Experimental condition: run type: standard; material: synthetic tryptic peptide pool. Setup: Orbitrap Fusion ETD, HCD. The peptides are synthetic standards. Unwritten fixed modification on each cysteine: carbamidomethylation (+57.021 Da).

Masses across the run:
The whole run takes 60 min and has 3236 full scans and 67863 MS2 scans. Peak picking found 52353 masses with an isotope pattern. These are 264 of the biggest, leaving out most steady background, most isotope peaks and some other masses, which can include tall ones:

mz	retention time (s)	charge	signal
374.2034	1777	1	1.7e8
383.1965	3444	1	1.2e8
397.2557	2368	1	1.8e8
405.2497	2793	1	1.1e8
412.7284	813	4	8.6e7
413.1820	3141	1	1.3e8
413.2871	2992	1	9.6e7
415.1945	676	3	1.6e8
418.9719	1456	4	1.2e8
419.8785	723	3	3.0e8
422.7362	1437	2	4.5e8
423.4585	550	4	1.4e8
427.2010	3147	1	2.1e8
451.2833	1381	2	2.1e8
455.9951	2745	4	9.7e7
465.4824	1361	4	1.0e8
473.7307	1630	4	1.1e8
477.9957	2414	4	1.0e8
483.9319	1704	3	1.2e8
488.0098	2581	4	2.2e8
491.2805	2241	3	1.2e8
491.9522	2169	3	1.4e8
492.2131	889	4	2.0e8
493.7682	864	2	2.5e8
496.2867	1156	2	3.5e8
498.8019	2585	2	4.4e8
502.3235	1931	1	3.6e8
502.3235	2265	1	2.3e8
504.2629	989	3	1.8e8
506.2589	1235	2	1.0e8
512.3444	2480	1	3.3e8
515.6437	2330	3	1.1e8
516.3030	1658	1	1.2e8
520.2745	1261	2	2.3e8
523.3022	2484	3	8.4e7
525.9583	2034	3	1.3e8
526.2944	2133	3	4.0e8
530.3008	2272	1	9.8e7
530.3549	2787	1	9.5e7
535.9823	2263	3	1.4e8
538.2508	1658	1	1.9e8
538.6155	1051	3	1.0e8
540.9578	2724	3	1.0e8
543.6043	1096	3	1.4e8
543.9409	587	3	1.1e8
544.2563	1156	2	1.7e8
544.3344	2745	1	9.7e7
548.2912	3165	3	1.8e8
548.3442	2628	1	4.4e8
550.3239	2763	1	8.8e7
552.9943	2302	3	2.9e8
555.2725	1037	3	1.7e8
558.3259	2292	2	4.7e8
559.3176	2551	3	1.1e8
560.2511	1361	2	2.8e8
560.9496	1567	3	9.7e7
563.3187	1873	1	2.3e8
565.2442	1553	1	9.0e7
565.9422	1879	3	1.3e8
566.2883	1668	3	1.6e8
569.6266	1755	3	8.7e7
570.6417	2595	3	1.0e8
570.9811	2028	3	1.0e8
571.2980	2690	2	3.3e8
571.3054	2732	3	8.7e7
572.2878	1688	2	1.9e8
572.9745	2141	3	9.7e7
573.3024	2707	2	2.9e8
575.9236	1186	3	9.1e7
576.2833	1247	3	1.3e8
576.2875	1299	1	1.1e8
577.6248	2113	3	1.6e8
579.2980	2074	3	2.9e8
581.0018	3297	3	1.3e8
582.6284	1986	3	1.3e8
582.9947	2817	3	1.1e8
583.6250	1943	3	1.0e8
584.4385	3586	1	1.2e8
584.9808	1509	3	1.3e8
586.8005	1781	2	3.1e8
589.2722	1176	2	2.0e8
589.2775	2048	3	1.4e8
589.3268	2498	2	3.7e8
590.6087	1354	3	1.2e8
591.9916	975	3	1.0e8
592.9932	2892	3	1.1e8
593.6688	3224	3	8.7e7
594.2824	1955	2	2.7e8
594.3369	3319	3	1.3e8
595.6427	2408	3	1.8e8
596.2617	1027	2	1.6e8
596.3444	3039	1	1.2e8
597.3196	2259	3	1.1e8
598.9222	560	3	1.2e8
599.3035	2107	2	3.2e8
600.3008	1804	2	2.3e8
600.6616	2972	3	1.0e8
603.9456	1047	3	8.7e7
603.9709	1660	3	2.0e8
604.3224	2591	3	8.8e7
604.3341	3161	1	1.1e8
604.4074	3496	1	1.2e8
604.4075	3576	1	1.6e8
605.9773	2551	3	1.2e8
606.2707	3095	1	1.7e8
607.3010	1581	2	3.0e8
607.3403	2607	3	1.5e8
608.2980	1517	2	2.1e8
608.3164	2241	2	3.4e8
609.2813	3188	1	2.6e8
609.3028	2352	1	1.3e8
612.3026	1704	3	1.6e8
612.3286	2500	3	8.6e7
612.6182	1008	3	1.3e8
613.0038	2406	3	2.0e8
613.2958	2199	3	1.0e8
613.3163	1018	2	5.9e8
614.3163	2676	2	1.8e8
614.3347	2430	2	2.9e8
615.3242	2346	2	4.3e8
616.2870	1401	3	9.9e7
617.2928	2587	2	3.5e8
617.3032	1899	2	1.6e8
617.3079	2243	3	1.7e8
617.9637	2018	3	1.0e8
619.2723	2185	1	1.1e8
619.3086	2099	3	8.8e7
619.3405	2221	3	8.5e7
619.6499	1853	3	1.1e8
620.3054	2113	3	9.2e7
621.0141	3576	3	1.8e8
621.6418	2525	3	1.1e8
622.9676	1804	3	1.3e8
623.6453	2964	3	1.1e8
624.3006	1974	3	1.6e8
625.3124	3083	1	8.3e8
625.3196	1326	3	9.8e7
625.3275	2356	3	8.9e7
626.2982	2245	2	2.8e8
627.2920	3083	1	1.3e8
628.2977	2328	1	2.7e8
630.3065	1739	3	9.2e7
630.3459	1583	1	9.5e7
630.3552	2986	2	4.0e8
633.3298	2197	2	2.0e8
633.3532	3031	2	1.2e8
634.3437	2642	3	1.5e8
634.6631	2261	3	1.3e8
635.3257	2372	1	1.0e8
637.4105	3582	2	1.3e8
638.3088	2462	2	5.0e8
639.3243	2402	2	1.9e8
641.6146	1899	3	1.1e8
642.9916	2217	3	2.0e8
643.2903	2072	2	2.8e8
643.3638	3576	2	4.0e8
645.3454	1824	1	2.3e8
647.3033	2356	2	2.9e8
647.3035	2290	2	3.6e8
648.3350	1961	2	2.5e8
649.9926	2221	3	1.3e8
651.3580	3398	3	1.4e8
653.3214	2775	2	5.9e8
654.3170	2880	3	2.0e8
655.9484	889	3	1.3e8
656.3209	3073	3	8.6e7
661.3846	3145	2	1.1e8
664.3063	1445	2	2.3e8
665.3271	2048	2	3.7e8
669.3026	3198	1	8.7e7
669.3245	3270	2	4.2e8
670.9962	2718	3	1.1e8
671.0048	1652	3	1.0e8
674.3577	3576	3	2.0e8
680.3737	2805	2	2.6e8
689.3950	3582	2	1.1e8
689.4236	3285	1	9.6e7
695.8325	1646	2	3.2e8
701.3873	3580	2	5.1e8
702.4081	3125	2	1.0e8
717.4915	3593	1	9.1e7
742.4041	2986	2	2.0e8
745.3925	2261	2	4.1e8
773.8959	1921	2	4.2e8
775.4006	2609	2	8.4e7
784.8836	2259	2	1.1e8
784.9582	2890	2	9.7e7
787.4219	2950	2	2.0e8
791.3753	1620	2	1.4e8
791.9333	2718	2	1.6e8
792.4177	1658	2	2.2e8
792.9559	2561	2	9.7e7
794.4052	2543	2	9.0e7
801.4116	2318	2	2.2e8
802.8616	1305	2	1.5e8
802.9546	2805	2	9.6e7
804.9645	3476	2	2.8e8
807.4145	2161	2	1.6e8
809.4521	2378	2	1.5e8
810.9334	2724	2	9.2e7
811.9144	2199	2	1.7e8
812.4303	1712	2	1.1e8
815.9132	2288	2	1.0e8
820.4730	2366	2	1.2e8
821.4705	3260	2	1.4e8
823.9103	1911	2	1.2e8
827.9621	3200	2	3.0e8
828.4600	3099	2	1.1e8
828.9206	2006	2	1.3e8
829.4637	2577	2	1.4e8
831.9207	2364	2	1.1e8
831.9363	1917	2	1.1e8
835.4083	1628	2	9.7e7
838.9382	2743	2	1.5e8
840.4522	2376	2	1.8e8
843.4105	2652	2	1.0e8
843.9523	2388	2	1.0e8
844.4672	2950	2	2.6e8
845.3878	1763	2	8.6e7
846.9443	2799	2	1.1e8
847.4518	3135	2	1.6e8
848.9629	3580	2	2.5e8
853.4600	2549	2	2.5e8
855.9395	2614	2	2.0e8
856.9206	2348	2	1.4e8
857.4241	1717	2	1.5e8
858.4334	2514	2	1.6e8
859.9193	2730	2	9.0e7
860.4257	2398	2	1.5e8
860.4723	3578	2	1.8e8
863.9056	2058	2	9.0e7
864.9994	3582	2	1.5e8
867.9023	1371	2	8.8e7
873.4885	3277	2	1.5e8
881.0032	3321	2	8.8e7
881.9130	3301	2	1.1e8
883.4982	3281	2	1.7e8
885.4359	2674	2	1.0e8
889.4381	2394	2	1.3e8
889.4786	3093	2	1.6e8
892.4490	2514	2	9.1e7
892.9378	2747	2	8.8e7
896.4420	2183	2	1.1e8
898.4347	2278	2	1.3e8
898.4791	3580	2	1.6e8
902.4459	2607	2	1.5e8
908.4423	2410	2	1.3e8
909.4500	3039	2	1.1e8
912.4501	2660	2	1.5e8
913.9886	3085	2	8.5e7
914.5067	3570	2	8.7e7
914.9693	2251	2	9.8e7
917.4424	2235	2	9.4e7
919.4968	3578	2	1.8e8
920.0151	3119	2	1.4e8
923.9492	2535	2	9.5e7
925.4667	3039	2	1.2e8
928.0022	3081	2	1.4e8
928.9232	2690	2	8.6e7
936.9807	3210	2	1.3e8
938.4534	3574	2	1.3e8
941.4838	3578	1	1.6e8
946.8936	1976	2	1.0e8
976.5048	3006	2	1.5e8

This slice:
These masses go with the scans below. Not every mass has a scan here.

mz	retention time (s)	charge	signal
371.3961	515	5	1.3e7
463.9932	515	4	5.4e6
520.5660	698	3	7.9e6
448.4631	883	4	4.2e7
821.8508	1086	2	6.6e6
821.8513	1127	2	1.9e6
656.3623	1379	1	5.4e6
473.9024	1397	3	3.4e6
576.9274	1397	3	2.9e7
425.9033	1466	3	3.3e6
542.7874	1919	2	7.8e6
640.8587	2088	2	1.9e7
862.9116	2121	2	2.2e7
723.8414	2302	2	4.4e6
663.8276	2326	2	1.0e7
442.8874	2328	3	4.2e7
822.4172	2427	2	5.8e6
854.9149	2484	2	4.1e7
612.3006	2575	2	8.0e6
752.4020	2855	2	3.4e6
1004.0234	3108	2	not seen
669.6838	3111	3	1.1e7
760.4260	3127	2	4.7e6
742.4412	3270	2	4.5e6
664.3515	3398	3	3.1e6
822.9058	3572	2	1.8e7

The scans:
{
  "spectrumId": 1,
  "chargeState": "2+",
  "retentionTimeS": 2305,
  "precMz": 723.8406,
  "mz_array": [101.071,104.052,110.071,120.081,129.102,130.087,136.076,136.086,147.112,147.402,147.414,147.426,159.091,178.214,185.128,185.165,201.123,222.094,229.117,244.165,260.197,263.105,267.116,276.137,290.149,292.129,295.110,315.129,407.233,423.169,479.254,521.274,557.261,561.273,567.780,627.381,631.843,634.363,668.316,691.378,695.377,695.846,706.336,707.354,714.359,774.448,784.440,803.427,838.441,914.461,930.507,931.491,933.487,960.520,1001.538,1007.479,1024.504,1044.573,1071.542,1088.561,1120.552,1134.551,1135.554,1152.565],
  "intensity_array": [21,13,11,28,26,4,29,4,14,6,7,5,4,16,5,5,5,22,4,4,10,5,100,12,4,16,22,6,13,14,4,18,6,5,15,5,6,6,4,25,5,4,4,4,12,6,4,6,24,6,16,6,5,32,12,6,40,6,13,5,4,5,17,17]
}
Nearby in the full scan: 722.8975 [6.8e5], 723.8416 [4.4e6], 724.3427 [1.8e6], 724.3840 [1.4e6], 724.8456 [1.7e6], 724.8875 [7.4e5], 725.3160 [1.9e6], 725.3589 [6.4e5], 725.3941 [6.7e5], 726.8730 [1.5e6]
Putative IDs: {"MYQGEFGLNM(+15.99)KL": 0.99}
Fragment ions: {"260.197": "y2", "407.233": "y3", "521.274": "y4", "634.363": "y5", "691.378": "y6", "838.441": "y7", "1024.504": "y9", "1152.565": "y10", "295.110": "b2", "423.169": "b3", "627.381": "y6-64", "774.448": "y7-64", "960.520": "y9-64", "1007.479": "y9-17", "1088.561": "y10-64", "1134.551": "y10-18", "1135.554": "y10-17", "567.780": "y10-18^2+", "267.116": "a2", "276.137": "internal-M(+15.99)K", "292.129": "internal-YQ", "315.129": "internal-QGE", "101.071": "imm(Q)", "104.052": "imm(M)", "120.081": "imm(F)", "136.076": "imm(Y)"}

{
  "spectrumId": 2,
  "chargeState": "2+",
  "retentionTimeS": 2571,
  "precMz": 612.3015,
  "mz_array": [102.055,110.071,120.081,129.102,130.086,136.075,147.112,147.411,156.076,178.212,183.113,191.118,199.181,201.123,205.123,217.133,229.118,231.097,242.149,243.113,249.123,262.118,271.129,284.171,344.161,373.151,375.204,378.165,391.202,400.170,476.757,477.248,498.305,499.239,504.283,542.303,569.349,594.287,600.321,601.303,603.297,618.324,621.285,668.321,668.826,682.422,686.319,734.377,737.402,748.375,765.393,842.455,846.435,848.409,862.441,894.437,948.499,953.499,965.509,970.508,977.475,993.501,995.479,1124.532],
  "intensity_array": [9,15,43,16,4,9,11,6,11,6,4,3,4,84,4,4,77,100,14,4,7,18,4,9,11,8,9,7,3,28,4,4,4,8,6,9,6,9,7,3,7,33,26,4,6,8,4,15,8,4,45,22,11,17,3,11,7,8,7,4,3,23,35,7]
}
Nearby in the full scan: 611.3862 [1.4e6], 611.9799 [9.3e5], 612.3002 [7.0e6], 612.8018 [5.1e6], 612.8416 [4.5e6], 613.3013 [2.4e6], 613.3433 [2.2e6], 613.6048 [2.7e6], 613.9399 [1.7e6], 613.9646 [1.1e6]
Putative IDs: {"VEFNLKDFPD": 0.99}
Fragment ions: {"231.097": "y2", "378.165": "y3", "621.285": "y5", "734.377": "y6", "848.409": "y7", "995.479": "y8", "1124.532": "y9", "229.118": "b2", "846.435": "b7", "993.501": "b8", "977.475": "y8-18", "201.123": "a2", "965.509": "a8", "262.118": "internal-FN", "375.204": "internal-FNL", "391.202": "internal-KDF", "504.283": "internal-LKDF", "102.055": "imm(E)", "120.081": "imm(F)"}

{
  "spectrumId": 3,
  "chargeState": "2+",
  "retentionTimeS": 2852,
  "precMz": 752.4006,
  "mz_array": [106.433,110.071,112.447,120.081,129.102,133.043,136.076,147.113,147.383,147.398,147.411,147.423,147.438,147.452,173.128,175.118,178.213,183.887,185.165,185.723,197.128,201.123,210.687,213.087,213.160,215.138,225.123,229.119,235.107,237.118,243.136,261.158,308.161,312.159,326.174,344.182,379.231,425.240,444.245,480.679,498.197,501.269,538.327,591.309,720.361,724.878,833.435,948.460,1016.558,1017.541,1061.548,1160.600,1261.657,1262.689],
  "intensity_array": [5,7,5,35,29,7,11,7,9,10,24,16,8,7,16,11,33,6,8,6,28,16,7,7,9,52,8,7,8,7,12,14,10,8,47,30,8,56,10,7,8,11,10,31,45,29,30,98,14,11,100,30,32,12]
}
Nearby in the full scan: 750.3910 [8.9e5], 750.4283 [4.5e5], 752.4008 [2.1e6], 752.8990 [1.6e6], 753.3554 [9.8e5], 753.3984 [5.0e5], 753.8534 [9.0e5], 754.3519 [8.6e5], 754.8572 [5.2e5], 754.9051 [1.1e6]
Putative IDs: {"ELTVIDLESEISR": 0.99}
Fragment ions: {"175.118": "y1", "591.309": "y5", "720.361": "y6", "833.435": "y7", "948.460": "y8", "1061.548": "y9", "1160.600": "y10", "1261.657": "y11", "243.136": "b2", "344.182": "b3", "225.123": "b2-18", "326.174": "b3-18", "425.240": "b4-18", "538.327": "b5-18", "215.138": "a2", "173.128": "internal-TV-28", "185.165": "internal-VI-28", "201.123": "internal-TV", "213.160": "internal-VI", "229.119": "internal-ID"}

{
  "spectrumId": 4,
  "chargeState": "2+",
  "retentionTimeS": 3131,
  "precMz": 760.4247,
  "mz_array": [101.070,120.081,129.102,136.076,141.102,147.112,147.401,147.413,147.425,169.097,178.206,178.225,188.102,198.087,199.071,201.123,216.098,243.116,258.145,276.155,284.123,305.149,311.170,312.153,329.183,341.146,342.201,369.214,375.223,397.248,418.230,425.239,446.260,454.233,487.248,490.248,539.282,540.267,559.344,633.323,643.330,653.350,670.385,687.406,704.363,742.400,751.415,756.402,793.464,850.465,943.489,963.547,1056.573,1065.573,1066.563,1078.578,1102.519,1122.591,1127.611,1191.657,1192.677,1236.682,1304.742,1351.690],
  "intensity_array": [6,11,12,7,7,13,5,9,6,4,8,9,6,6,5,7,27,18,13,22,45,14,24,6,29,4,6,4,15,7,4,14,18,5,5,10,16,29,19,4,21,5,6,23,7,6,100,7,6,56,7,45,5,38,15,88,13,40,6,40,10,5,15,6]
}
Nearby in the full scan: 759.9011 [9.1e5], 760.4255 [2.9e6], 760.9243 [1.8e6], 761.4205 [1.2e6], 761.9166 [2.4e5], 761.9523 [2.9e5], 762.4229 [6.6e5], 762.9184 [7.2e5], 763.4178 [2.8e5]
Putative IDs: {"QSLLDLYQLAVEK": 0.99}
Fragment ions: {"147.112": "y1", "276.155": "y2", "375.223": "y3", "446.260": "y4", "559.344": "y5", "687.406": "y6", "850.465": "y7", "963.547": "y8", "1078.578": "y9", "1191.657": "y10", "1304.742": "y11", "216.098": "b2", "329.183": "b3", "129.102": "y1-18", "258.145": "y2-18", "198.087": "b2-18", "199.071": "b2-17", "311.170": "b3-18", "312.153": "b3-17", "425.239": "b4-17", "539.282": "b5-18", "540.267": "b5-17", "653.350": "b6-17", "943.489": "b8-18", "1056.573": "b9-18", "1127.611": "b10-18", "101.070": "a1", "188.102": "a2", "751.415": "prec-18^2+", "201.123": "internal-SL", "342.201": "internal-LLD", "136.076": "imm(Y)", "1192.677": "y10 isotope"}

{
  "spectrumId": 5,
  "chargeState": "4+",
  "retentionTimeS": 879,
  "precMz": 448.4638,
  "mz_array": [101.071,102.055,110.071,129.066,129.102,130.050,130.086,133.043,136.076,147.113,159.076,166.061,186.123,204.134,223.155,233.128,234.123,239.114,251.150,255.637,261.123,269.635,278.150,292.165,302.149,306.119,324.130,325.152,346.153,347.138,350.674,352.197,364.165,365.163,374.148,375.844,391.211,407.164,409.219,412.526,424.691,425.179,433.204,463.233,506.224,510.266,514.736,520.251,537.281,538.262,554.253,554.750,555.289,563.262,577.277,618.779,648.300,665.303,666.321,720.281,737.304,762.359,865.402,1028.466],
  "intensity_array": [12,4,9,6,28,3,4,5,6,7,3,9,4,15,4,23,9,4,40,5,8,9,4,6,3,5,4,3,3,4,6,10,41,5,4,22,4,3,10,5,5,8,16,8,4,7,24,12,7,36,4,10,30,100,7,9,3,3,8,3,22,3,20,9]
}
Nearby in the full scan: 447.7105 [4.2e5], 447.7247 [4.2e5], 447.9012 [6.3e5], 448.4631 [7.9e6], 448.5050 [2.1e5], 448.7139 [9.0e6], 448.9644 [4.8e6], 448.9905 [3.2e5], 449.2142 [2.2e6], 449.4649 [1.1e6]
Putative IDs: {"IHTGEQPYKCNVCGK": 0.90}
Fragment ions: {"147.113": "y1", "204.134": "y2", "364.165": "y3", "463.233": "y4", "577.277": "y5", "737.304": "y6", "865.402": "y7", "433.204": "y7^2+", "1028.466": "y8", "514.736": "y8^2+", "563.262": "y9^2+", "375.844": "y9^3+", "251.150": "b2", "352.197": "b3", "409.219": "b4", "538.262": "b5", "269.635": "b5^2+", "666.321": "b6", "129.102": "y1-18", "130.086": "y1-17", "186.123": "y2-18", "346.153": "y3-18", "347.138": "y3-17", "720.281": "y6-17", "424.691": "y7-17^2+", "506.224": "y8-17^2+", "554.750": "y9-17^2+", "618.779": "y10-17^2+", "391.211": "b4-18", "520.251": "b5-18", "325.152": "b6-17^2+", "223.155": "a2", "510.266": "a5", "159.076": "internal-TG", "233.128": "internal-PY-28", "239.114": "internal-HT", "261.123": "internal-PY", "292.165": "internal-YK", "374.148": "internal-CNV", "425.179": "internal-HTGE", "762.359": "internal-PYKCNV", "101.071": "imm(Q)", "102.055": "imm(E)", "110.071": "imm(H)", "133.043": "imm(C(cam))", "136.076": "imm(Y)", "365.163": "y3 isotope"}

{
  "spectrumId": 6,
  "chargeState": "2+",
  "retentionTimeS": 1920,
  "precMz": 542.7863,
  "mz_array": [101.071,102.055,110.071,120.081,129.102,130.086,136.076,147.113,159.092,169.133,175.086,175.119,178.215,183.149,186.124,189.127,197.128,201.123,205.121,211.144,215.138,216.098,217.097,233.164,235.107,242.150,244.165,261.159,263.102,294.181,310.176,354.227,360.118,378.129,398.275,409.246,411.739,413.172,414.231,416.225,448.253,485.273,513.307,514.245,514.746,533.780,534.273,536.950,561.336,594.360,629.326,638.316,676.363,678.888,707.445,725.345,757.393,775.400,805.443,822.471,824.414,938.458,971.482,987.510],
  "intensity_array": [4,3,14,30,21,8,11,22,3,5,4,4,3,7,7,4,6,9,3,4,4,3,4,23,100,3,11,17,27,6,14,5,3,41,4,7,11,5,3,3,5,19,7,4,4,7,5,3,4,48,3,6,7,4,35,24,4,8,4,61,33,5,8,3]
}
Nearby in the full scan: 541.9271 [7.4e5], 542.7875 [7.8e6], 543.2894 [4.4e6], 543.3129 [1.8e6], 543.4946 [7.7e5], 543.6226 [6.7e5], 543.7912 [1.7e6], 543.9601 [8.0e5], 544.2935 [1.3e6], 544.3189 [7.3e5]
Putative IDs: {"DFDIGKVYK": 0.99}
Fragment ions: {"147.113": "y1", "310.176": "y2", "409.246": "y3", "594.360": "y5", "707.445": "y6", "354.227": "y6^2+", "822.471": "y7", "411.739": "y7^2+", "485.273": "y8^2+", "263.102": "b2", "378.129": "b3", "775.400": "b7", "938.458": "b8", "129.102": "y1-18", "130.086": "y1-17", "805.443": "y7-17", "360.118": "b3-18", "757.393": "b7-18", "235.107": "a2", "533.780": "prec-18^2+", "534.273": "prec-17^2+", "186.124": "internal-GK", "398.275": "internal-IGKV", "414.231": "internal-DIGK", "448.253": "internal-GKVY", "120.081": "imm(F)", "136.076": "imm(Y)"}

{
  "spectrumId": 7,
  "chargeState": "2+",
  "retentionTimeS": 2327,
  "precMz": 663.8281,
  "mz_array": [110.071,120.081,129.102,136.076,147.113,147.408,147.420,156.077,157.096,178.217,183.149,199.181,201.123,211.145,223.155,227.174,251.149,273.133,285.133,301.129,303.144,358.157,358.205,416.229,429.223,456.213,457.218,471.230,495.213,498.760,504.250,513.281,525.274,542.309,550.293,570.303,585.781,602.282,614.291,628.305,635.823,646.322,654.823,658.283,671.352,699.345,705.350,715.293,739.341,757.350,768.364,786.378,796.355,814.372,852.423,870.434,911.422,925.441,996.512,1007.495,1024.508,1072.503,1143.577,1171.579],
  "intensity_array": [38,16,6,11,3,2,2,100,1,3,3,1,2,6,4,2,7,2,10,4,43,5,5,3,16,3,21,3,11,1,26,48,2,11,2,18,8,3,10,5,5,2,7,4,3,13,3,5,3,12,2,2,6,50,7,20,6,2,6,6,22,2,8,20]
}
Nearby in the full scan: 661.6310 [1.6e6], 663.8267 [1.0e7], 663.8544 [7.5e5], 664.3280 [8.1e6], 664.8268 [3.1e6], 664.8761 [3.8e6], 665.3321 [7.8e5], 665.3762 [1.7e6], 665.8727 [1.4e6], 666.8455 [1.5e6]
Putative IDs: {"VGYHLEDPLFH": 0.99}
Fragment ions: {"156.077": "y1", "303.144": "y2", "416.229": "y3", "513.281": "y4", "628.305": "y5", "757.350": "y6", "870.434": "y7", "1007.495": "y8", "504.250": "y8^2+", "585.781": "y9^2+", "614.291": "y10^2+", "157.096": "b2", "457.218": "b4", "570.303": "b5", "699.345": "b6", "814.372": "b7", "911.422": "b8", "456.213": "b8^2+", "1024.508": "b9", "1171.579": "b10", "285.133": "y2-18", "739.341": "y6-18", "852.423": "y7-18", "796.355": "b7-18", "129.102": "a2", "429.223": "a4", "542.309": "a5", "671.352": "a6", "786.378": "a7", "996.512": "a9", "1143.577": "a10", "654.823": "prec-18^2+", "183.149": "internal-PL-28", "211.145": "internal-PL", "223.155": "internal-HL-28", "251.149": "internal-HL", "273.133": "internal-YH-28", "301.129": "internal-YH", "358.157": "internal-LED", "471.230": "internal-GYHL", "495.213": "internal-HLED", "110.071": "imm(H)", "120.081": "imm(F)", "136.076": "imm(Y)"}

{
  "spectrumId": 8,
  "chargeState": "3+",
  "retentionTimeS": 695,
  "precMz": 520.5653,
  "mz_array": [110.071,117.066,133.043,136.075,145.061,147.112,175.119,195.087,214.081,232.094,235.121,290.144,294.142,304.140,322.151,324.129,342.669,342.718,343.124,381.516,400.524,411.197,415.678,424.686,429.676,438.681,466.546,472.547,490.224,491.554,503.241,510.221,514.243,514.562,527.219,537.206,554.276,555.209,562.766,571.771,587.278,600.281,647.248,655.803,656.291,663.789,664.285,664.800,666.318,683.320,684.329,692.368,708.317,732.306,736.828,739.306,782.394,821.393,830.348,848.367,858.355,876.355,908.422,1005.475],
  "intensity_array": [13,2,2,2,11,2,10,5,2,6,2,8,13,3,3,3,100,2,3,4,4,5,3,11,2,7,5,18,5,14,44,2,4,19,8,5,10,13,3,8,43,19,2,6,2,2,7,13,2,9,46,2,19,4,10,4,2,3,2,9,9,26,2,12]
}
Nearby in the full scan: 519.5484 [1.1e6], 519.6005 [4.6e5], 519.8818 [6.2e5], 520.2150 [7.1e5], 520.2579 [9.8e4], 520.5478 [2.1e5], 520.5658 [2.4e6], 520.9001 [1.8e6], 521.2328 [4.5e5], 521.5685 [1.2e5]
Putative IDs: {"SGSEGHPSHPPAEDR": 0.99}
Fragment ions: {"175.119": "y1", "290.144": "y2", "490.224": "y4", "587.278": "y5", "294.142": "y5^2+", "684.329": "y6", "342.669": "y6^2+", "821.393": "y7", "411.197": "y7^2+", "908.422": "y8", "1005.475": "y9", "503.241": "y9^2+", "571.771": "y10^2+", "600.281": "y11^2+", "664.800": "y12^2+", "708.317": "y13^2+", "472.547": "y13^3+", "736.828": "y14^2+", "491.554": "y14^3+", "145.061": "b2", "232.094": "b3", "555.209": "b6", "739.306": "b8", "876.355": "b9", "438.681": "b9^2+", "666.318": "y6-18", "562.766": "y10-18^2+", "655.803": "y12-18^2+", "656.291": "y12-17^2+", "214.081": "b3-18", "343.124": "b4-18", "537.206": "b6-18", "858.355": "b9-18", "429.676": "b9-18^2+", "117.066": "a2", "527.219": "a6", "848.367": "a9", "514.562": "prec-18^3+", "195.087": "internal-GH", "235.121": "internal-HP", "304.140": "internal-HPS-18", "322.151": "internal-HPS", "324.129": "internal-EGH", "510.221": "internal-PPAED", "110.071": "imm(H)"}

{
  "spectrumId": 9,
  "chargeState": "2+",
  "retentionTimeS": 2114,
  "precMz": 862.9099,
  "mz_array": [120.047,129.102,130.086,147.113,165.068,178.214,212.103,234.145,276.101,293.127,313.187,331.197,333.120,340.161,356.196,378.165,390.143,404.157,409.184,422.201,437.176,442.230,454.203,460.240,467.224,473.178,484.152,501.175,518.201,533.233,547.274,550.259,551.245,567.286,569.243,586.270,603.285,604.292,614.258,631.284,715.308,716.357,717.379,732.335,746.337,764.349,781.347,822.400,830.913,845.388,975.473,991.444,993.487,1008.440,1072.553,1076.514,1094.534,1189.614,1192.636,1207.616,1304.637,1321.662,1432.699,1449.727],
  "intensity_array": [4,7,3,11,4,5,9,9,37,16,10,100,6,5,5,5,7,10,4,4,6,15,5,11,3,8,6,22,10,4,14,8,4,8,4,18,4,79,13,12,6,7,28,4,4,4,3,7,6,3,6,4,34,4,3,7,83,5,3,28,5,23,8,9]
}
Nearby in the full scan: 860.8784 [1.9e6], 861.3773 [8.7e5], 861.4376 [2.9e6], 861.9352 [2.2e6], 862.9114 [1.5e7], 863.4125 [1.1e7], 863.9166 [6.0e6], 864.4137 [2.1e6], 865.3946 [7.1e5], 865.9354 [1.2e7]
Putative IDs: {"AGM(+15.99)QNLTEFIGSEPSK": 0.99}
Fragment ions: {"147.113": "y1", "234.145": "y2", "331.197": "y3", "460.240": "y4", "547.274": "y5", "604.292": "y6", "717.379": "y7", "993.487": "y9", "1094.534": "y10", "1207.616": "y11", "1321.662": "y12", "1449.727": "y13", "276.101": "b3", "404.157": "b4", "518.201": "b5", "631.284": "b6", "732.335": "b7", "1008.440": "b9", "129.102": "y1-18", "130.086": "y1-17", "313.187": "y3-18", "442.230": "y4-18", "975.473": "y9-18", "1076.514": "y10-18", "1189.614": "y11-18", "1304.637": "y12-17", "1432.699": "y13-17", "716.357": "y13-18^2+", "212.103": "b3-64", "340.161": "b4-64", "454.203": "b5-64", "501.175": "b5-17", "567.286": "b6-64", "614.258": "b6-17", "715.308": "b7-17", "603.285": "a6", "830.913": "prec-64^2+", "333.120": "internal-GM(+15.99)Q", "356.196": "internal-QNL", "378.165": "internal-TEF", "390.143": "internal-M(+15.99)QN"}

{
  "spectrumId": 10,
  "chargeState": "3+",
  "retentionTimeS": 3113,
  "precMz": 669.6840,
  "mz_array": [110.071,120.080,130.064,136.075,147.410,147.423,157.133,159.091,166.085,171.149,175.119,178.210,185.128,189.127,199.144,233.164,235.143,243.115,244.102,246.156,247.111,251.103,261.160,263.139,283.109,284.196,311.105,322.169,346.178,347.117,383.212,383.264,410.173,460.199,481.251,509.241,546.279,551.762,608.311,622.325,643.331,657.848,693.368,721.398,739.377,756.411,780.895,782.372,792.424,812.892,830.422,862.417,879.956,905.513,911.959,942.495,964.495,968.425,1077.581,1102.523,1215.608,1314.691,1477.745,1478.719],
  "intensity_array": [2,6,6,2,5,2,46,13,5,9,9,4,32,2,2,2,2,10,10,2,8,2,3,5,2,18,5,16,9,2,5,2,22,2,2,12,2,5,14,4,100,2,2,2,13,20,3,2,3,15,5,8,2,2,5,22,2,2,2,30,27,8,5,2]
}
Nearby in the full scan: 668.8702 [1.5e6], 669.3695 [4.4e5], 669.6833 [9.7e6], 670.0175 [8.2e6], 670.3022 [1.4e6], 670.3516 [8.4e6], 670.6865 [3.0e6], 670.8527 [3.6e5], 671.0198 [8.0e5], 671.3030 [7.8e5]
Putative IDs: {"AIVVM(+15.99)YVICWLPYHAR": 0.99}
Fragment ions: {"175.119": "y1", "246.156": "y2", "383.212": "y3", "546.279": "y4", "643.331": "y5", "322.169": "y5^2+", "756.411": "y6", "942.495": "y7", "1102.523": "y8", "551.762": "y8^2+", "1215.608": "y9", "608.311": "y9^2+", "1314.691": "y10", "657.848": "y10^2+", "1477.745": "y11", "739.377": "y11^2+", "812.892": "y12^2+", "862.417": "y13^2+", "911.959": "y14^2+", "185.128": "b2", "284.196": "b3", "383.264": "b4", "693.368": "b6", "792.424": "b7", "905.513": "b8", "780.895": "y12-64^2+", "830.422": "y13-64^2+", "879.956": "y14-64^2+", "157.133": "a2", "171.149": "internal-VV-28", "199.144": "internal-VV", "235.143": "internal-YV-28", "247.111": "internal-VM(+15.99)", "263.139": "internal-YV", "283.109": "internal-M(+15.99)Y-28", "311.105": "internal-M(+15.99)Y", "346.178": "internal-VVM(+15.99)", "347.117": "internal-CW", "410.173": "internal-VM(+15.99)Y", "460.199": "internal-ICW", "509.241": "internal-VVM(+15.99)Y", "110.071": "imm(H)", "136.075": "imm(Y)", "159.091": "imm(W)"}

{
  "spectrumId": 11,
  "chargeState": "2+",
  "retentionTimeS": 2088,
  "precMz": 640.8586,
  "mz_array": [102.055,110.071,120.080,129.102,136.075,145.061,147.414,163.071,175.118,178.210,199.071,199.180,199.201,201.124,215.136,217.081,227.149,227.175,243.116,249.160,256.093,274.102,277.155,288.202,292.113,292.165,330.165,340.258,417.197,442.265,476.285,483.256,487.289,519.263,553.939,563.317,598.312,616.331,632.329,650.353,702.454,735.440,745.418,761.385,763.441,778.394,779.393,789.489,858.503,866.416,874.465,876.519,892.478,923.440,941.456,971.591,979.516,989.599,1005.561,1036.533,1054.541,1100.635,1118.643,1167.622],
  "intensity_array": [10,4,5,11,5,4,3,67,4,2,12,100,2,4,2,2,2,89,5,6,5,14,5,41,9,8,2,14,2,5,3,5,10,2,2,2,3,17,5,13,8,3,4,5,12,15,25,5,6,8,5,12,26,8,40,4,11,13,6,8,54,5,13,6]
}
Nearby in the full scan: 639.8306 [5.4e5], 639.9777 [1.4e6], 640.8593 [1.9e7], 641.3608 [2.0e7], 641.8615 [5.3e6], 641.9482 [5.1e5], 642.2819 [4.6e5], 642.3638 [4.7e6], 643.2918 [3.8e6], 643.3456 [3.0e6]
Putative IDs: {"LLIYKASSLESG": 0.99}
Fragment ions: {"163.071": "y2", "292.113": "y3", "778.394": "y8", "941.456": "y9", "1054.541": "y10", "1167.622": "y11", "227.175": "b2", "340.258": "b3", "702.454": "b6", "789.489": "b7", "876.519": "b8", "989.599": "b9", "1118.643": "b10", "145.061": "y2-18", "274.102": "y3-18", "923.440": "y9-18", "1036.533": "y10-18", "519.263": "y10-17^2+", "858.503": "b8-18", "971.591": "b9-18", "1100.635": "b10-18", "199.180": "a2", "199.071": "internal-ES-18", "201.124": "internal-SL", "217.081": "internal-ES", "249.160": "internal-IY-28", "277.155": "internal-IY", "292.165": "internal-YK", "330.165": "internal-SLE", "417.197": "internal-SSLE", "476.285": "internal-IYKA", "102.055": "imm(E)", "136.075": "imm(Y)"}

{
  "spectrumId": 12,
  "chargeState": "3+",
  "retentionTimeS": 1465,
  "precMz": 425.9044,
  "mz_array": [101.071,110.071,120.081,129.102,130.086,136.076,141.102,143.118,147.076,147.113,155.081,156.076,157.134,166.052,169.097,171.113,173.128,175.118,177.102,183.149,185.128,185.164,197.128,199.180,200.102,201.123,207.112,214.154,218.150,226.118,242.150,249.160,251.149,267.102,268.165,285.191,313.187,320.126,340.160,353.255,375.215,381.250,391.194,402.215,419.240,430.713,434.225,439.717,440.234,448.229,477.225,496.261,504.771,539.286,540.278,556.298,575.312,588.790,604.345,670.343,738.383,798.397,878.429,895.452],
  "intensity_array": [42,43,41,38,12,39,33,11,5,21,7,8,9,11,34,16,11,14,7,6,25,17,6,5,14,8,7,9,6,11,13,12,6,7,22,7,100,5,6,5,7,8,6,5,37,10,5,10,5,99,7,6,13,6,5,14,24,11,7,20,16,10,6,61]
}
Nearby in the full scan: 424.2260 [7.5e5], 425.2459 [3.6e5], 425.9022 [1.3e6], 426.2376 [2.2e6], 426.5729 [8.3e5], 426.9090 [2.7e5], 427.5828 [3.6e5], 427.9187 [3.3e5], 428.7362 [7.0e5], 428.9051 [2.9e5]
Putative IDs: {"PAVIPQNHPFR": 0.99}
Fragment ions: {"175.118": "y1", "419.240": "y3", "556.298": "y4", "670.343": "y5", "798.397": "y6", "895.452": "y7", "448.229": "y7^2+", "504.771": "y8^2+", "169.097": "b2", "268.165": "b3", "381.250": "b4", "402.215": "y3-17", "391.194": "y6-17^2+", "878.429": "y7-17", "439.717": "y7-17^2+", "496.261": "y8-17^2+", "141.102": "a2", "353.255": "a4", "143.118": "internal-AV-28", "171.113": "internal-AV", "226.118": "internal-PQ", "340.160": "internal-PQN", "477.225": "internal-PQNH", "101.071": "imm(Q)", "110.071": "imm(H)", "120.081": "imm(F)"}

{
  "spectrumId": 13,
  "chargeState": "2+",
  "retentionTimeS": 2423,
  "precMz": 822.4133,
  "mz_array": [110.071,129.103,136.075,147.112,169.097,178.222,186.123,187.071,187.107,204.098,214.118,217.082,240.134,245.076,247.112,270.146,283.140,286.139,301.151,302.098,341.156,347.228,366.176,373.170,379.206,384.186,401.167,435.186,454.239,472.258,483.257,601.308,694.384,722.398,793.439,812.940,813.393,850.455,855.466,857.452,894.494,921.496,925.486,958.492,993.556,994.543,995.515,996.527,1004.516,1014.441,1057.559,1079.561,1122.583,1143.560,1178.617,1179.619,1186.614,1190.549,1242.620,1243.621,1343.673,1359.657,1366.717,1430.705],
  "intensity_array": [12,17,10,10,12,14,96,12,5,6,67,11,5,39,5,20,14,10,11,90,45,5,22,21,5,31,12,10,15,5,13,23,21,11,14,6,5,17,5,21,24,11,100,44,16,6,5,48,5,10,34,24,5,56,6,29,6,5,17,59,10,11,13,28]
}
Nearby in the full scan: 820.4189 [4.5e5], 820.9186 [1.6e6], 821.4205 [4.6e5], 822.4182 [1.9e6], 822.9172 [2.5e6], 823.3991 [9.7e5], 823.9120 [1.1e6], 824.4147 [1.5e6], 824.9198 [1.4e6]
Putative IDs: {"NVSTVM(+15.99)APNLFLHQG": 0.99}
Fragment ions: {"204.098": "y2", "341.156": "y3", "454.239": "y4", "601.308": "y5", "925.486": "y8", "996.527": "y9", "1143.560": "y10", "1242.620": "y11", "1343.673": "y12", "1430.705": "y13", "214.118": "b2", "301.151": "b3", "187.071": "y2-17", "1079.561": "y10-64", "1178.617": "y11-64", "1366.717": "y13-64", "283.140": "b3-18", "384.186": "b4-18", "483.257": "b5-18", "186.123": "a2", "169.097": "internal-AP", "187.107": "internal-VS", "247.112": "internal-VM(+15.99)", "379.206": "internal-LHQ", "435.186": "internal-STVM(+15.99)", "472.258": "internal-PNLF", "722.398": "internal-PNLFLH", "110.071": "imm(H)"}

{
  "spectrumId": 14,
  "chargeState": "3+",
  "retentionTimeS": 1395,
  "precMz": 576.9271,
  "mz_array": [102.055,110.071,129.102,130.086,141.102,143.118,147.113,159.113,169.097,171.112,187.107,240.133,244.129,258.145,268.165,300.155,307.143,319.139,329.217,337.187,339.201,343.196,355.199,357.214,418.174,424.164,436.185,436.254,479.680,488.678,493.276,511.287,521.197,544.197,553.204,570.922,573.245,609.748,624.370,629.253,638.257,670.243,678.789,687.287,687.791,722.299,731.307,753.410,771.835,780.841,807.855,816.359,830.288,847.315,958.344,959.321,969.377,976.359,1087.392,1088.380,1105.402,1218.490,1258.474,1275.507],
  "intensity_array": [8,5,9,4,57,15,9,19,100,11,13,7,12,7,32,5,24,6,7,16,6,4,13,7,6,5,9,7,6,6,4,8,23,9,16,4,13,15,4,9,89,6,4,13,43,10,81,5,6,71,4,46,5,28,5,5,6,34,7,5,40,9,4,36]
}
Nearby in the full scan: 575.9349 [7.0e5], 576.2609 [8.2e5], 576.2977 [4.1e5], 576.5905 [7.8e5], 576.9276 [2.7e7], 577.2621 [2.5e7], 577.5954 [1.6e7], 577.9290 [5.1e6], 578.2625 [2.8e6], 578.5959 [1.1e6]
Putative IDs: {"PAVSVGLEECNHECK": 0.99}
Fragment ions: {"147.113": "y1", "307.143": "y2", "436.185": "y3", "573.245": "y4", "687.287": "y5", "847.315": "y6", "424.164": "y6^2+", "976.359": "y7", "488.678": "y7^2+", "1105.402": "y8", "553.204": "y8^2+", "1218.490": "y9", "609.748": "y9^2+", "1275.507": "y10", "638.257": "y10^2+", "687.791": "y11^2+", "731.307": "y12^2+", "780.841": "y13^2+", "816.359": "y14^2+", "169.097": "b2", "268.165": "b3", "355.199": "b4", "511.287": "b6", "624.370": "b7", "753.410": "b8", "129.102": "y1-18", "130.086": "y1-17", "418.174": "y3-18", "830.288": "y6-17", "958.344": "y7-18", "479.680": "y7-18^2+", "1087.392": "y8-18", "1088.380": "y8-17", "544.197": "y8-18^2+", "1258.474": "y10-17", "629.253": "y10-18^2+", "678.789": "y11-18^2+", "722.299": "y12-18^2+", "771.835": "y13-18^2+", "337.187": "b4-18", "436.254": "b5-18", "493.276": "b6-18", "141.102": "a2", "570.922": "prec-18^3+", "143.118": "internal-AV-28", "159.113": "internal-VS-28", "171.112": "internal-AV", "187.107": "internal-VS", "240.133": "internal-AVS-18", "244.129": "internal-SVG", "258.145": "internal-AVS", "300.155": "internal-GLE", "343.196": "internal-VSVG", "357.214": "internal-AVSV", "102.055": "imm(E)", "110.071": "imm(H)"}

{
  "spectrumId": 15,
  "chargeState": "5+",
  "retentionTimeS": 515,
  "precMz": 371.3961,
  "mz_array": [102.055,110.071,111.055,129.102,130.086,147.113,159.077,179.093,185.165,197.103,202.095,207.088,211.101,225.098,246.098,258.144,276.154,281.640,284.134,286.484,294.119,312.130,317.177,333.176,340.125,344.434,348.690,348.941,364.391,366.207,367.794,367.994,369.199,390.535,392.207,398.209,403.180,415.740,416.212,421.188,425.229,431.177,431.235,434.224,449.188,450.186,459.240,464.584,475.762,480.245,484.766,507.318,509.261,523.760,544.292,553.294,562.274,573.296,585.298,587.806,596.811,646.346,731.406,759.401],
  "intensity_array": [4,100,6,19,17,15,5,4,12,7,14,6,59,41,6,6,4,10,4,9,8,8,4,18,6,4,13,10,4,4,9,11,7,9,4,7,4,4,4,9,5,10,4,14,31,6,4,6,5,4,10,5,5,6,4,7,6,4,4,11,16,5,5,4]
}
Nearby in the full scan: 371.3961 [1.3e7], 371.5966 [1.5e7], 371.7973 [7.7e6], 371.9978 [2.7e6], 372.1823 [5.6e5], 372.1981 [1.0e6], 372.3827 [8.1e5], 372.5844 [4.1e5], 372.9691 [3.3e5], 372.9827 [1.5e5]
Putative IDs: {"HSSHLVSHQRIHTGEK": 0.99}
Fragment ions: {"147.113": "y1", "276.154": "y2", "333.176": "y3", "434.224": "y4", "484.766": "y8^2+", "553.294": "y9^2+", "369.199": "y9^3+", "596.811": "y10^2+", "398.209": "y10^3+", "646.346": "y11^2+", "431.235": "y11^3+", "225.098": "b2", "312.130": "b3", "449.188": "b4", "562.274": "b5", "281.640": "b5^2+", "585.298": "b10^2+", "390.535": "b10^3+", "129.102": "y1-18", "130.086": "y1-17", "258.144": "y2-18", "416.212": "y4-18", "475.762": "y8-18^2+", "544.292": "y9-18^2+", "587.806": "y10-18^2+", "207.088": "b2-18", "294.119": "b3-18", "431.177": "b4-18", "197.103": "a2", "284.134": "a3", "421.188": "a4", "367.794": "prec-18^5+", "367.994": "prec-17^5+", "159.077": "internal-TG", "509.261": "internal-SHQR", "102.055": "imm(E)", "110.071": "imm(H)", "450.186": "b4 isotope"}

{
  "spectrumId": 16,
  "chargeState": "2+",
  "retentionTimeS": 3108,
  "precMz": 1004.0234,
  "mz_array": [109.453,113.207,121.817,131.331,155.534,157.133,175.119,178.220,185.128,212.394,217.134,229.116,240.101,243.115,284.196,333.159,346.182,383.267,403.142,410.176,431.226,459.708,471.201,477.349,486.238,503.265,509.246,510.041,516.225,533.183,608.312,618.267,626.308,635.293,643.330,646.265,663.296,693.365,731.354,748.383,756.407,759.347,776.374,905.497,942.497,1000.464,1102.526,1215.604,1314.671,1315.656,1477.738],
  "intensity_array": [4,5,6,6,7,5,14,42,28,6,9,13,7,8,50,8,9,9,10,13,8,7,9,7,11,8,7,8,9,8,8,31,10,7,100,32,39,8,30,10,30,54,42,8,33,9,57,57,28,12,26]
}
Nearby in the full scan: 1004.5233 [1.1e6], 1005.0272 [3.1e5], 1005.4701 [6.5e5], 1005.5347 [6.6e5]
The same neutral mass as scan 10, at another charge and at about the same time. Shared peaks include that scan's y5, y6, y7, y8, y9, y9^2+, y10 and y11.
Putative IDs: {"AIVVM(+15.99)YVICWLPYHAR": 0.99}
Fragment ions: {"175.119": "y1", "643.330": "y5", "756.407": "y6", "942.497": "y7", "1102.526": "y8", "1215.604": "y9", "608.312": "y9^2+", "1314.671": "y10", "1477.738": "y11", "185.128": "b2", "284.196": "b3", "383.267": "b4", "693.365": "b6", "626.308": "y5-17", "157.133": "a2", "346.182": "internal-VVM(+15.99)", "410.176": "internal-VM(+15.99)Y", "509.246": "internal-VVM(+15.99)Y", "1315.656": "y10 isotope"}

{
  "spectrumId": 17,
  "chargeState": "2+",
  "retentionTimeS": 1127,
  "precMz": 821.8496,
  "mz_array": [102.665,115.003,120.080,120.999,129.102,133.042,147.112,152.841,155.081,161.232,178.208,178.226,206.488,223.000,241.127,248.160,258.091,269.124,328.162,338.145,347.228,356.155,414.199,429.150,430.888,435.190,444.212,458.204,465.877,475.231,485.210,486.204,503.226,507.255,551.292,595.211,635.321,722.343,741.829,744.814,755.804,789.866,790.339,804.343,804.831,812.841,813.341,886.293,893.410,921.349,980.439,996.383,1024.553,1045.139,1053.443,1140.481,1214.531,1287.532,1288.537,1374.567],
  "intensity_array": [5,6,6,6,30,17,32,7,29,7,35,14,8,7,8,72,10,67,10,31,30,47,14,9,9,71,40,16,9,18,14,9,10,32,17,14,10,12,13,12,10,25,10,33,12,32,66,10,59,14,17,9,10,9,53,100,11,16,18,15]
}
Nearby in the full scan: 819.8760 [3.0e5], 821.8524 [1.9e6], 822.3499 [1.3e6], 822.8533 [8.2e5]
Putative IDs: {"PGNSFSCGNSQCVTK": 0.99}
Fragment ions: {"147.112": "y1", "248.160": "y2", "347.228": "y3", "507.255": "y4", "635.321": "y5", "722.343": "y6", "893.410": "y8", "1053.443": "y9", "1140.481": "y10", "1287.532": "y11", "1374.567": "y12", "744.814": "y13^2+", "155.081": "b2", "269.124": "b3", "356.155": "b4", "503.226": "b5", "921.349": "b9", "129.102": "y1-18", "338.145": "b4-18", "485.210": "b5-18", "486.204": "b5-17", "241.127": "a3", "328.162": "a4", "475.231": "a5", "812.841": "prec-18^2+", "813.341": "prec-17^2+", "120.080": "imm(F)", "133.042": "imm(C(cam))", "1288.537": "y11 isotope"}

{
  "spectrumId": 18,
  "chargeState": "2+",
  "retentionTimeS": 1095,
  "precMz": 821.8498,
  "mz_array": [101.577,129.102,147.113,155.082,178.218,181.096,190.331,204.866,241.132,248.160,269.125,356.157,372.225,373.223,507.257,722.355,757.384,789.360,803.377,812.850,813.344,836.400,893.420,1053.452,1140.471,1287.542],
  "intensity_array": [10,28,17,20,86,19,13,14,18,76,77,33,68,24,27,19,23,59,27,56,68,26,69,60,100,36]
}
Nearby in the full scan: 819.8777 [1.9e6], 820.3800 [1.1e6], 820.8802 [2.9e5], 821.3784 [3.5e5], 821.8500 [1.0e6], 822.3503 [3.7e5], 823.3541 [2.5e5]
Same precursor as scan 17. The peaks in common include that scan's y1, y2, y4, y6, y8, y9, y10 and y11.
Putative IDs: {"PGNSFSCGNSQCVTK": 0.99}
Fragment ions: {"147.113": "y1", "248.160": "y2", "507.257": "y4", "722.355": "y6", "836.400": "y7", "893.420": "y8", "1053.452": "y9", "1140.471": "y10", "1287.542": "y11", "155.082": "b2", "269.125": "b3", "356.157": "b4", "129.102": "y1-18", "241.132": "a3", "812.850": "prec-18^2+", "813.344": "prec-17^2+"}

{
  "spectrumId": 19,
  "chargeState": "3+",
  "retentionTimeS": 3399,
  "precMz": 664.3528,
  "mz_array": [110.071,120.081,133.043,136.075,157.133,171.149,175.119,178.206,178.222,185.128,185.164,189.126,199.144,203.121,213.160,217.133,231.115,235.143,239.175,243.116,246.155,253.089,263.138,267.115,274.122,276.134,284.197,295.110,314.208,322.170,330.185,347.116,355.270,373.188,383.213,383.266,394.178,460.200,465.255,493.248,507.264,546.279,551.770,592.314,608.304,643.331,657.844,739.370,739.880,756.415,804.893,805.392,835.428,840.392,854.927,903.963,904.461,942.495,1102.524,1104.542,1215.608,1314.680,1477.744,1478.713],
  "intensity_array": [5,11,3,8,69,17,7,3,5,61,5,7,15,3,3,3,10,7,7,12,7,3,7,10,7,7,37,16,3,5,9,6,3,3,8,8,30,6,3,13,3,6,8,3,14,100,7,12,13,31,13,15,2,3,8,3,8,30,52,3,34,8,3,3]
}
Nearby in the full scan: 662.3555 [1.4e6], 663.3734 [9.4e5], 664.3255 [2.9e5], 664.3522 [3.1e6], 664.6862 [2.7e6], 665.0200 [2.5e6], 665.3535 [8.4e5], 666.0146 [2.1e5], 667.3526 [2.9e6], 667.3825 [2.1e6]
Compared with scan 10, the neutral mass is about 15.99 Da lighter. The peaks in common include that scan's y8, y8^2+, y9, y9^2+, y10, y10^2+, y11 and y11^2+. Moved by the same mass, divided by the ion's charge: scan 10's y12^2+ to 804.893, y14^2+ to 903.963.
Putative IDs: {"AIVVMYVICWLPYHAR": 0.99}
Fragment ions: {"175.119": "y1", "246.155": "y2", "383.213": "y3", "546.279": "y4", "643.331": "y5", "322.170": "y5^2+", "756.415": "y6", "942.495": "y7", "1102.524": "y8", "551.770": "y8^2+", "1215.608": "y9", "608.304": "y9^2+", "1314.680": "y10", "657.844": "y10^2+", "1477.744": "y11", "739.370": "y11^2+", "804.893": "y12^2+", "903.963": "y14^2+", "185.128": "b2", "284.197": "b3", "383.266": "b4", "157.133": "a2", "355.270": "a4", "171.149": "internal-VV-28", "185.164": "internal-IV-28", "199.144": "internal-VV", "203.121": "internal-VM-28", "213.160": "internal-IV", "231.115": "internal-VM", "235.143": "internal-YV-28", "263.138": "internal-YV", "267.115": "internal-MY-28", "274.122": "internal-IC", "295.110": "internal-MY", "330.185": "internal-VVM", "347.116": "internal-CW", "373.188": "internal-VIC", "394.178": "internal-VMY", "460.200": "internal-ICW", "493.248": "internal-VVMY", "507.264": "internal-MYVI", "110.071": "imm(H)", "133.043": "imm(C(cam))", "136.075": "imm(Y)", "739.880": "y11^2+ isotope", "805.392": "y12^2+ isotope"}

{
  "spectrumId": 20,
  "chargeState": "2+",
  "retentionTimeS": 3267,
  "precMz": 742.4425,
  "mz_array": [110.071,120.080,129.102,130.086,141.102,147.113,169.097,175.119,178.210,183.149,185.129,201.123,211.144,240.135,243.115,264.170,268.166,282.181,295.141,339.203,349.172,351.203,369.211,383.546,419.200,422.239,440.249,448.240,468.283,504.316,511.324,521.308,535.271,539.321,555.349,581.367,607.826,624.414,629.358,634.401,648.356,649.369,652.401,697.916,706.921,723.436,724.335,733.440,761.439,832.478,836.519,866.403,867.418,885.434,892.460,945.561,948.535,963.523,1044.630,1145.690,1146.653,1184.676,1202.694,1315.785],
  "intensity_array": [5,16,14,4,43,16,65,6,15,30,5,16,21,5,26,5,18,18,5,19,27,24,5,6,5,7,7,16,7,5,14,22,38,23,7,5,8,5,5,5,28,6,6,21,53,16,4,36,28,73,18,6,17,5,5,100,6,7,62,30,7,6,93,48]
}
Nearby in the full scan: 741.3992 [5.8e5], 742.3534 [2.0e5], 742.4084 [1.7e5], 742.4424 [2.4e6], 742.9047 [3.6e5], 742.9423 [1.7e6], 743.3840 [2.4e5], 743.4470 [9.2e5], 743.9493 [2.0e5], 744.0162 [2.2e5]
Putative IDs: {"APLGTVIALISVSDK": 0.99}
Fragment ions: {"147.113": "y1", "349.172": "y3", "448.240": "y4", "535.271": "y5", "648.356": "y6", "761.439": "y7", "832.478": "y8", "945.561": "y9", "1044.630": "y10", "1202.694": "y12", "1315.785": "y13", "706.921": "y14^2+", "169.097": "b2", "282.181": "b3", "339.203": "b4", "440.249": "b5", "539.321": "b6", "652.401": "b7", "723.436": "b8", "836.519": "b9", "129.102": "y1-18", "130.086": "y1-17", "697.916": "y14-18^2+", "264.170": "b3-18", "422.239": "b5-18", "521.308": "b6-18", "141.102": "a2", "511.324": "a6", "624.414": "a7", "733.440": "prec-18^2+", "183.149": "internal-PL-28", "185.129": "internal-IA", "201.123": "internal-TV", "211.144": "internal-PL", "268.166": "internal-PLG", "369.211": "internal-PLGT", "468.283": "internal-PLGTV", "581.367": "internal-PLGTVI", "649.369": "y6 isotope"}

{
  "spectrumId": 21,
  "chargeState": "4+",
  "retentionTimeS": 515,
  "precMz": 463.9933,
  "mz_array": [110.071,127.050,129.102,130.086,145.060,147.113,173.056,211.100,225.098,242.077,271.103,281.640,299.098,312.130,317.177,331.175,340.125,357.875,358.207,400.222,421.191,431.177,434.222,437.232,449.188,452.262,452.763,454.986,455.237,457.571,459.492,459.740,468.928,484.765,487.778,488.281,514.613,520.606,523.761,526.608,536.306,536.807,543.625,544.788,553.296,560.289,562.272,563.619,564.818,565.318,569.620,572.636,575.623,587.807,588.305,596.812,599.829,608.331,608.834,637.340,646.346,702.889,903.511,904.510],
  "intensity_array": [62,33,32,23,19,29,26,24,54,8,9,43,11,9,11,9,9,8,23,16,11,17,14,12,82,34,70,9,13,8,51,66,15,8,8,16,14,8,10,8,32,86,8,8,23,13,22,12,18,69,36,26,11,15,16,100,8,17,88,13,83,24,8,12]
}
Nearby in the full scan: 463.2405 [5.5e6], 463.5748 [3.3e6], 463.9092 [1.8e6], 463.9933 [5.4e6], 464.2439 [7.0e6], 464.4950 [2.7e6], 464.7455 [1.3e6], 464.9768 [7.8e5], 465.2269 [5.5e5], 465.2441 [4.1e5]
The same neutral mass as scan 15, in a different charge state and at about the same time. Shared peaks include scan 15's b5, b5^2+, y1, y4, y8^2+, y9^2+, y10^2+ and y11^2+.
Putative IDs: {"HSSHLVSHQRIHTGEK": 0.99}
Fragment ions: {"147.113": "y1", "434.222": "y4", "484.765": "y8^2+", "553.296": "y9^2+", "596.812": "y10^2+", "646.346": "y11^2+", "702.889": "y12^2+", "468.928": "y12^3+", "514.613": "y13^3+", "543.625": "y14^3+", "572.636": "y15^3+", "225.098": "b2", "312.130": "b3", "449.188": "b4", "562.272": "b5", "281.640": "b5^2+", "331.175": "b6^2+", "526.608": "b14^3+", "569.620": "b15^3+", "129.102": "y1-18", "130.086": "y1-17", "544.788": "y9-17^2+", "587.807": "y10-18^2+", "637.340": "y11-18^2+", "431.177": "b4-18", "421.191": "a4", "459.492": "prec-18^4+", "459.740": "prec-17^4+", "110.071": "imm(H)", "588.305": "y10-18^2+ isotope"}

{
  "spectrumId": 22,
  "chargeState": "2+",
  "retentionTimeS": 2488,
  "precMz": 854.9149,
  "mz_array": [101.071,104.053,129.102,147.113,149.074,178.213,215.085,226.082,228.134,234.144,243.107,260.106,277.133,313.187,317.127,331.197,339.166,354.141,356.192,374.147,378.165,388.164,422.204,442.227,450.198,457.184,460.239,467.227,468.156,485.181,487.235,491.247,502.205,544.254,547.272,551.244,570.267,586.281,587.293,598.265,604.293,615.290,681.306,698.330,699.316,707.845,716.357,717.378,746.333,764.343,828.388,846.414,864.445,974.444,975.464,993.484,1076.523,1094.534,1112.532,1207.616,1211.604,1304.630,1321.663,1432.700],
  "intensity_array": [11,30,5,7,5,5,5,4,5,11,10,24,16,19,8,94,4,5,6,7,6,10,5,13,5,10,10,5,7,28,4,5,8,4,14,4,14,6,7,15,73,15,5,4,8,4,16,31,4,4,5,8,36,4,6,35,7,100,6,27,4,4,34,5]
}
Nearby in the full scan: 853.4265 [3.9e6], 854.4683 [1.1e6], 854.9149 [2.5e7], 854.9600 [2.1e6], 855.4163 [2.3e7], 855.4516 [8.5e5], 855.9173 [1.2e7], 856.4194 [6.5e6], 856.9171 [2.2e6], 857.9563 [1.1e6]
Against scan 9, this peptide measures about 15.99 Da lighter. The peaks in common include scan 9's y4, y5, y6, y7, y9, y10, y11 and y12. Shifted by that mass: that scan's b3 to 260.106, b4 to 388.164, b5 to 502.205, b6 to 615.290.
Putative IDs: {"AGMQNLTEFIGSEPSK": 0.99}
Fragment ions: {"147.113": "y1", "234.144": "y2", "331.197": "y3", "460.239": "y4", "547.272": "y5", "604.293": "y6", "717.378": "y7", "864.445": "y8", "993.484": "y9", "1094.534": "y10", "1207.616": "y11", "1321.663": "y12", "260.106": "b3", "388.164": "b4", "502.205": "b5", "615.290": "b6", "129.102": "y1-18", "313.187": "y3-18", "442.227": "y4-18", "586.281": "y6-18", "1076.523": "y10-18", "1304.630": "y12-17", "1432.700": "y13-17", "485.181": "b5-17", "598.265": "b6-17", "698.330": "b7-18", "699.316": "b7-17", "974.444": "b9-18", "101.071": "a2", "587.293": "a6", "228.134": "internal-NL", "243.107": "internal-QN", "317.127": "internal-GMQ", "356.192": "internal-QNL", "374.147": "internal-MQN", "378.165": "internal-TEF", "487.235": "internal-MQNL", "491.247": "internal-LTEF", "104.053": "imm(M)"}

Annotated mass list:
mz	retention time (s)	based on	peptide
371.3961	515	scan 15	HSSHLVSHQRIHTGEK
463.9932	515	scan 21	HSSHLVSHQRIHTGEK
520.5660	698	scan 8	SGSEGHPSHPPAEDR
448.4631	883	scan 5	IHTGEQPYKCNVCGK
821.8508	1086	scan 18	PGNSFSCGNSQCVTK
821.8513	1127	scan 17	PGNSFSCGNSQCVTK
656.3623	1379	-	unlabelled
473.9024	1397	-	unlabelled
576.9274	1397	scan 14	PAVSVGLEECNHECK
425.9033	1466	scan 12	PAVIPQNHPFR
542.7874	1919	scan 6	DFDIGKVYK
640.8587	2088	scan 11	LLIYKASSLESG
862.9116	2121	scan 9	AGM(+15.99)QNLTEFIGSEPSK
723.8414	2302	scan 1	MYQGEFGLNM(+15.99)KL
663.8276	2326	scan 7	VGYHLEDPLFH
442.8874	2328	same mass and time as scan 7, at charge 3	VGYHLEDPLFH
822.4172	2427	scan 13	NVSTVM(+15.99)APNLFLHQG
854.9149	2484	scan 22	AGMQNLTEFIGSEPSK
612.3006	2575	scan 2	VEFNLKDFPD
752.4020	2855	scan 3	ELTVIDLESEISR
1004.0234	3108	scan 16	AIVVM(+15.99)YVICWLPYHAR
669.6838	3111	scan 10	AIVVM(+15.99)YVICWLPYHAR
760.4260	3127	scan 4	QSLLDLYQLAVEK
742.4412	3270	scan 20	APLGTVIALISVSDK
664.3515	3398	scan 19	AIVVMYVICWLPYHAR
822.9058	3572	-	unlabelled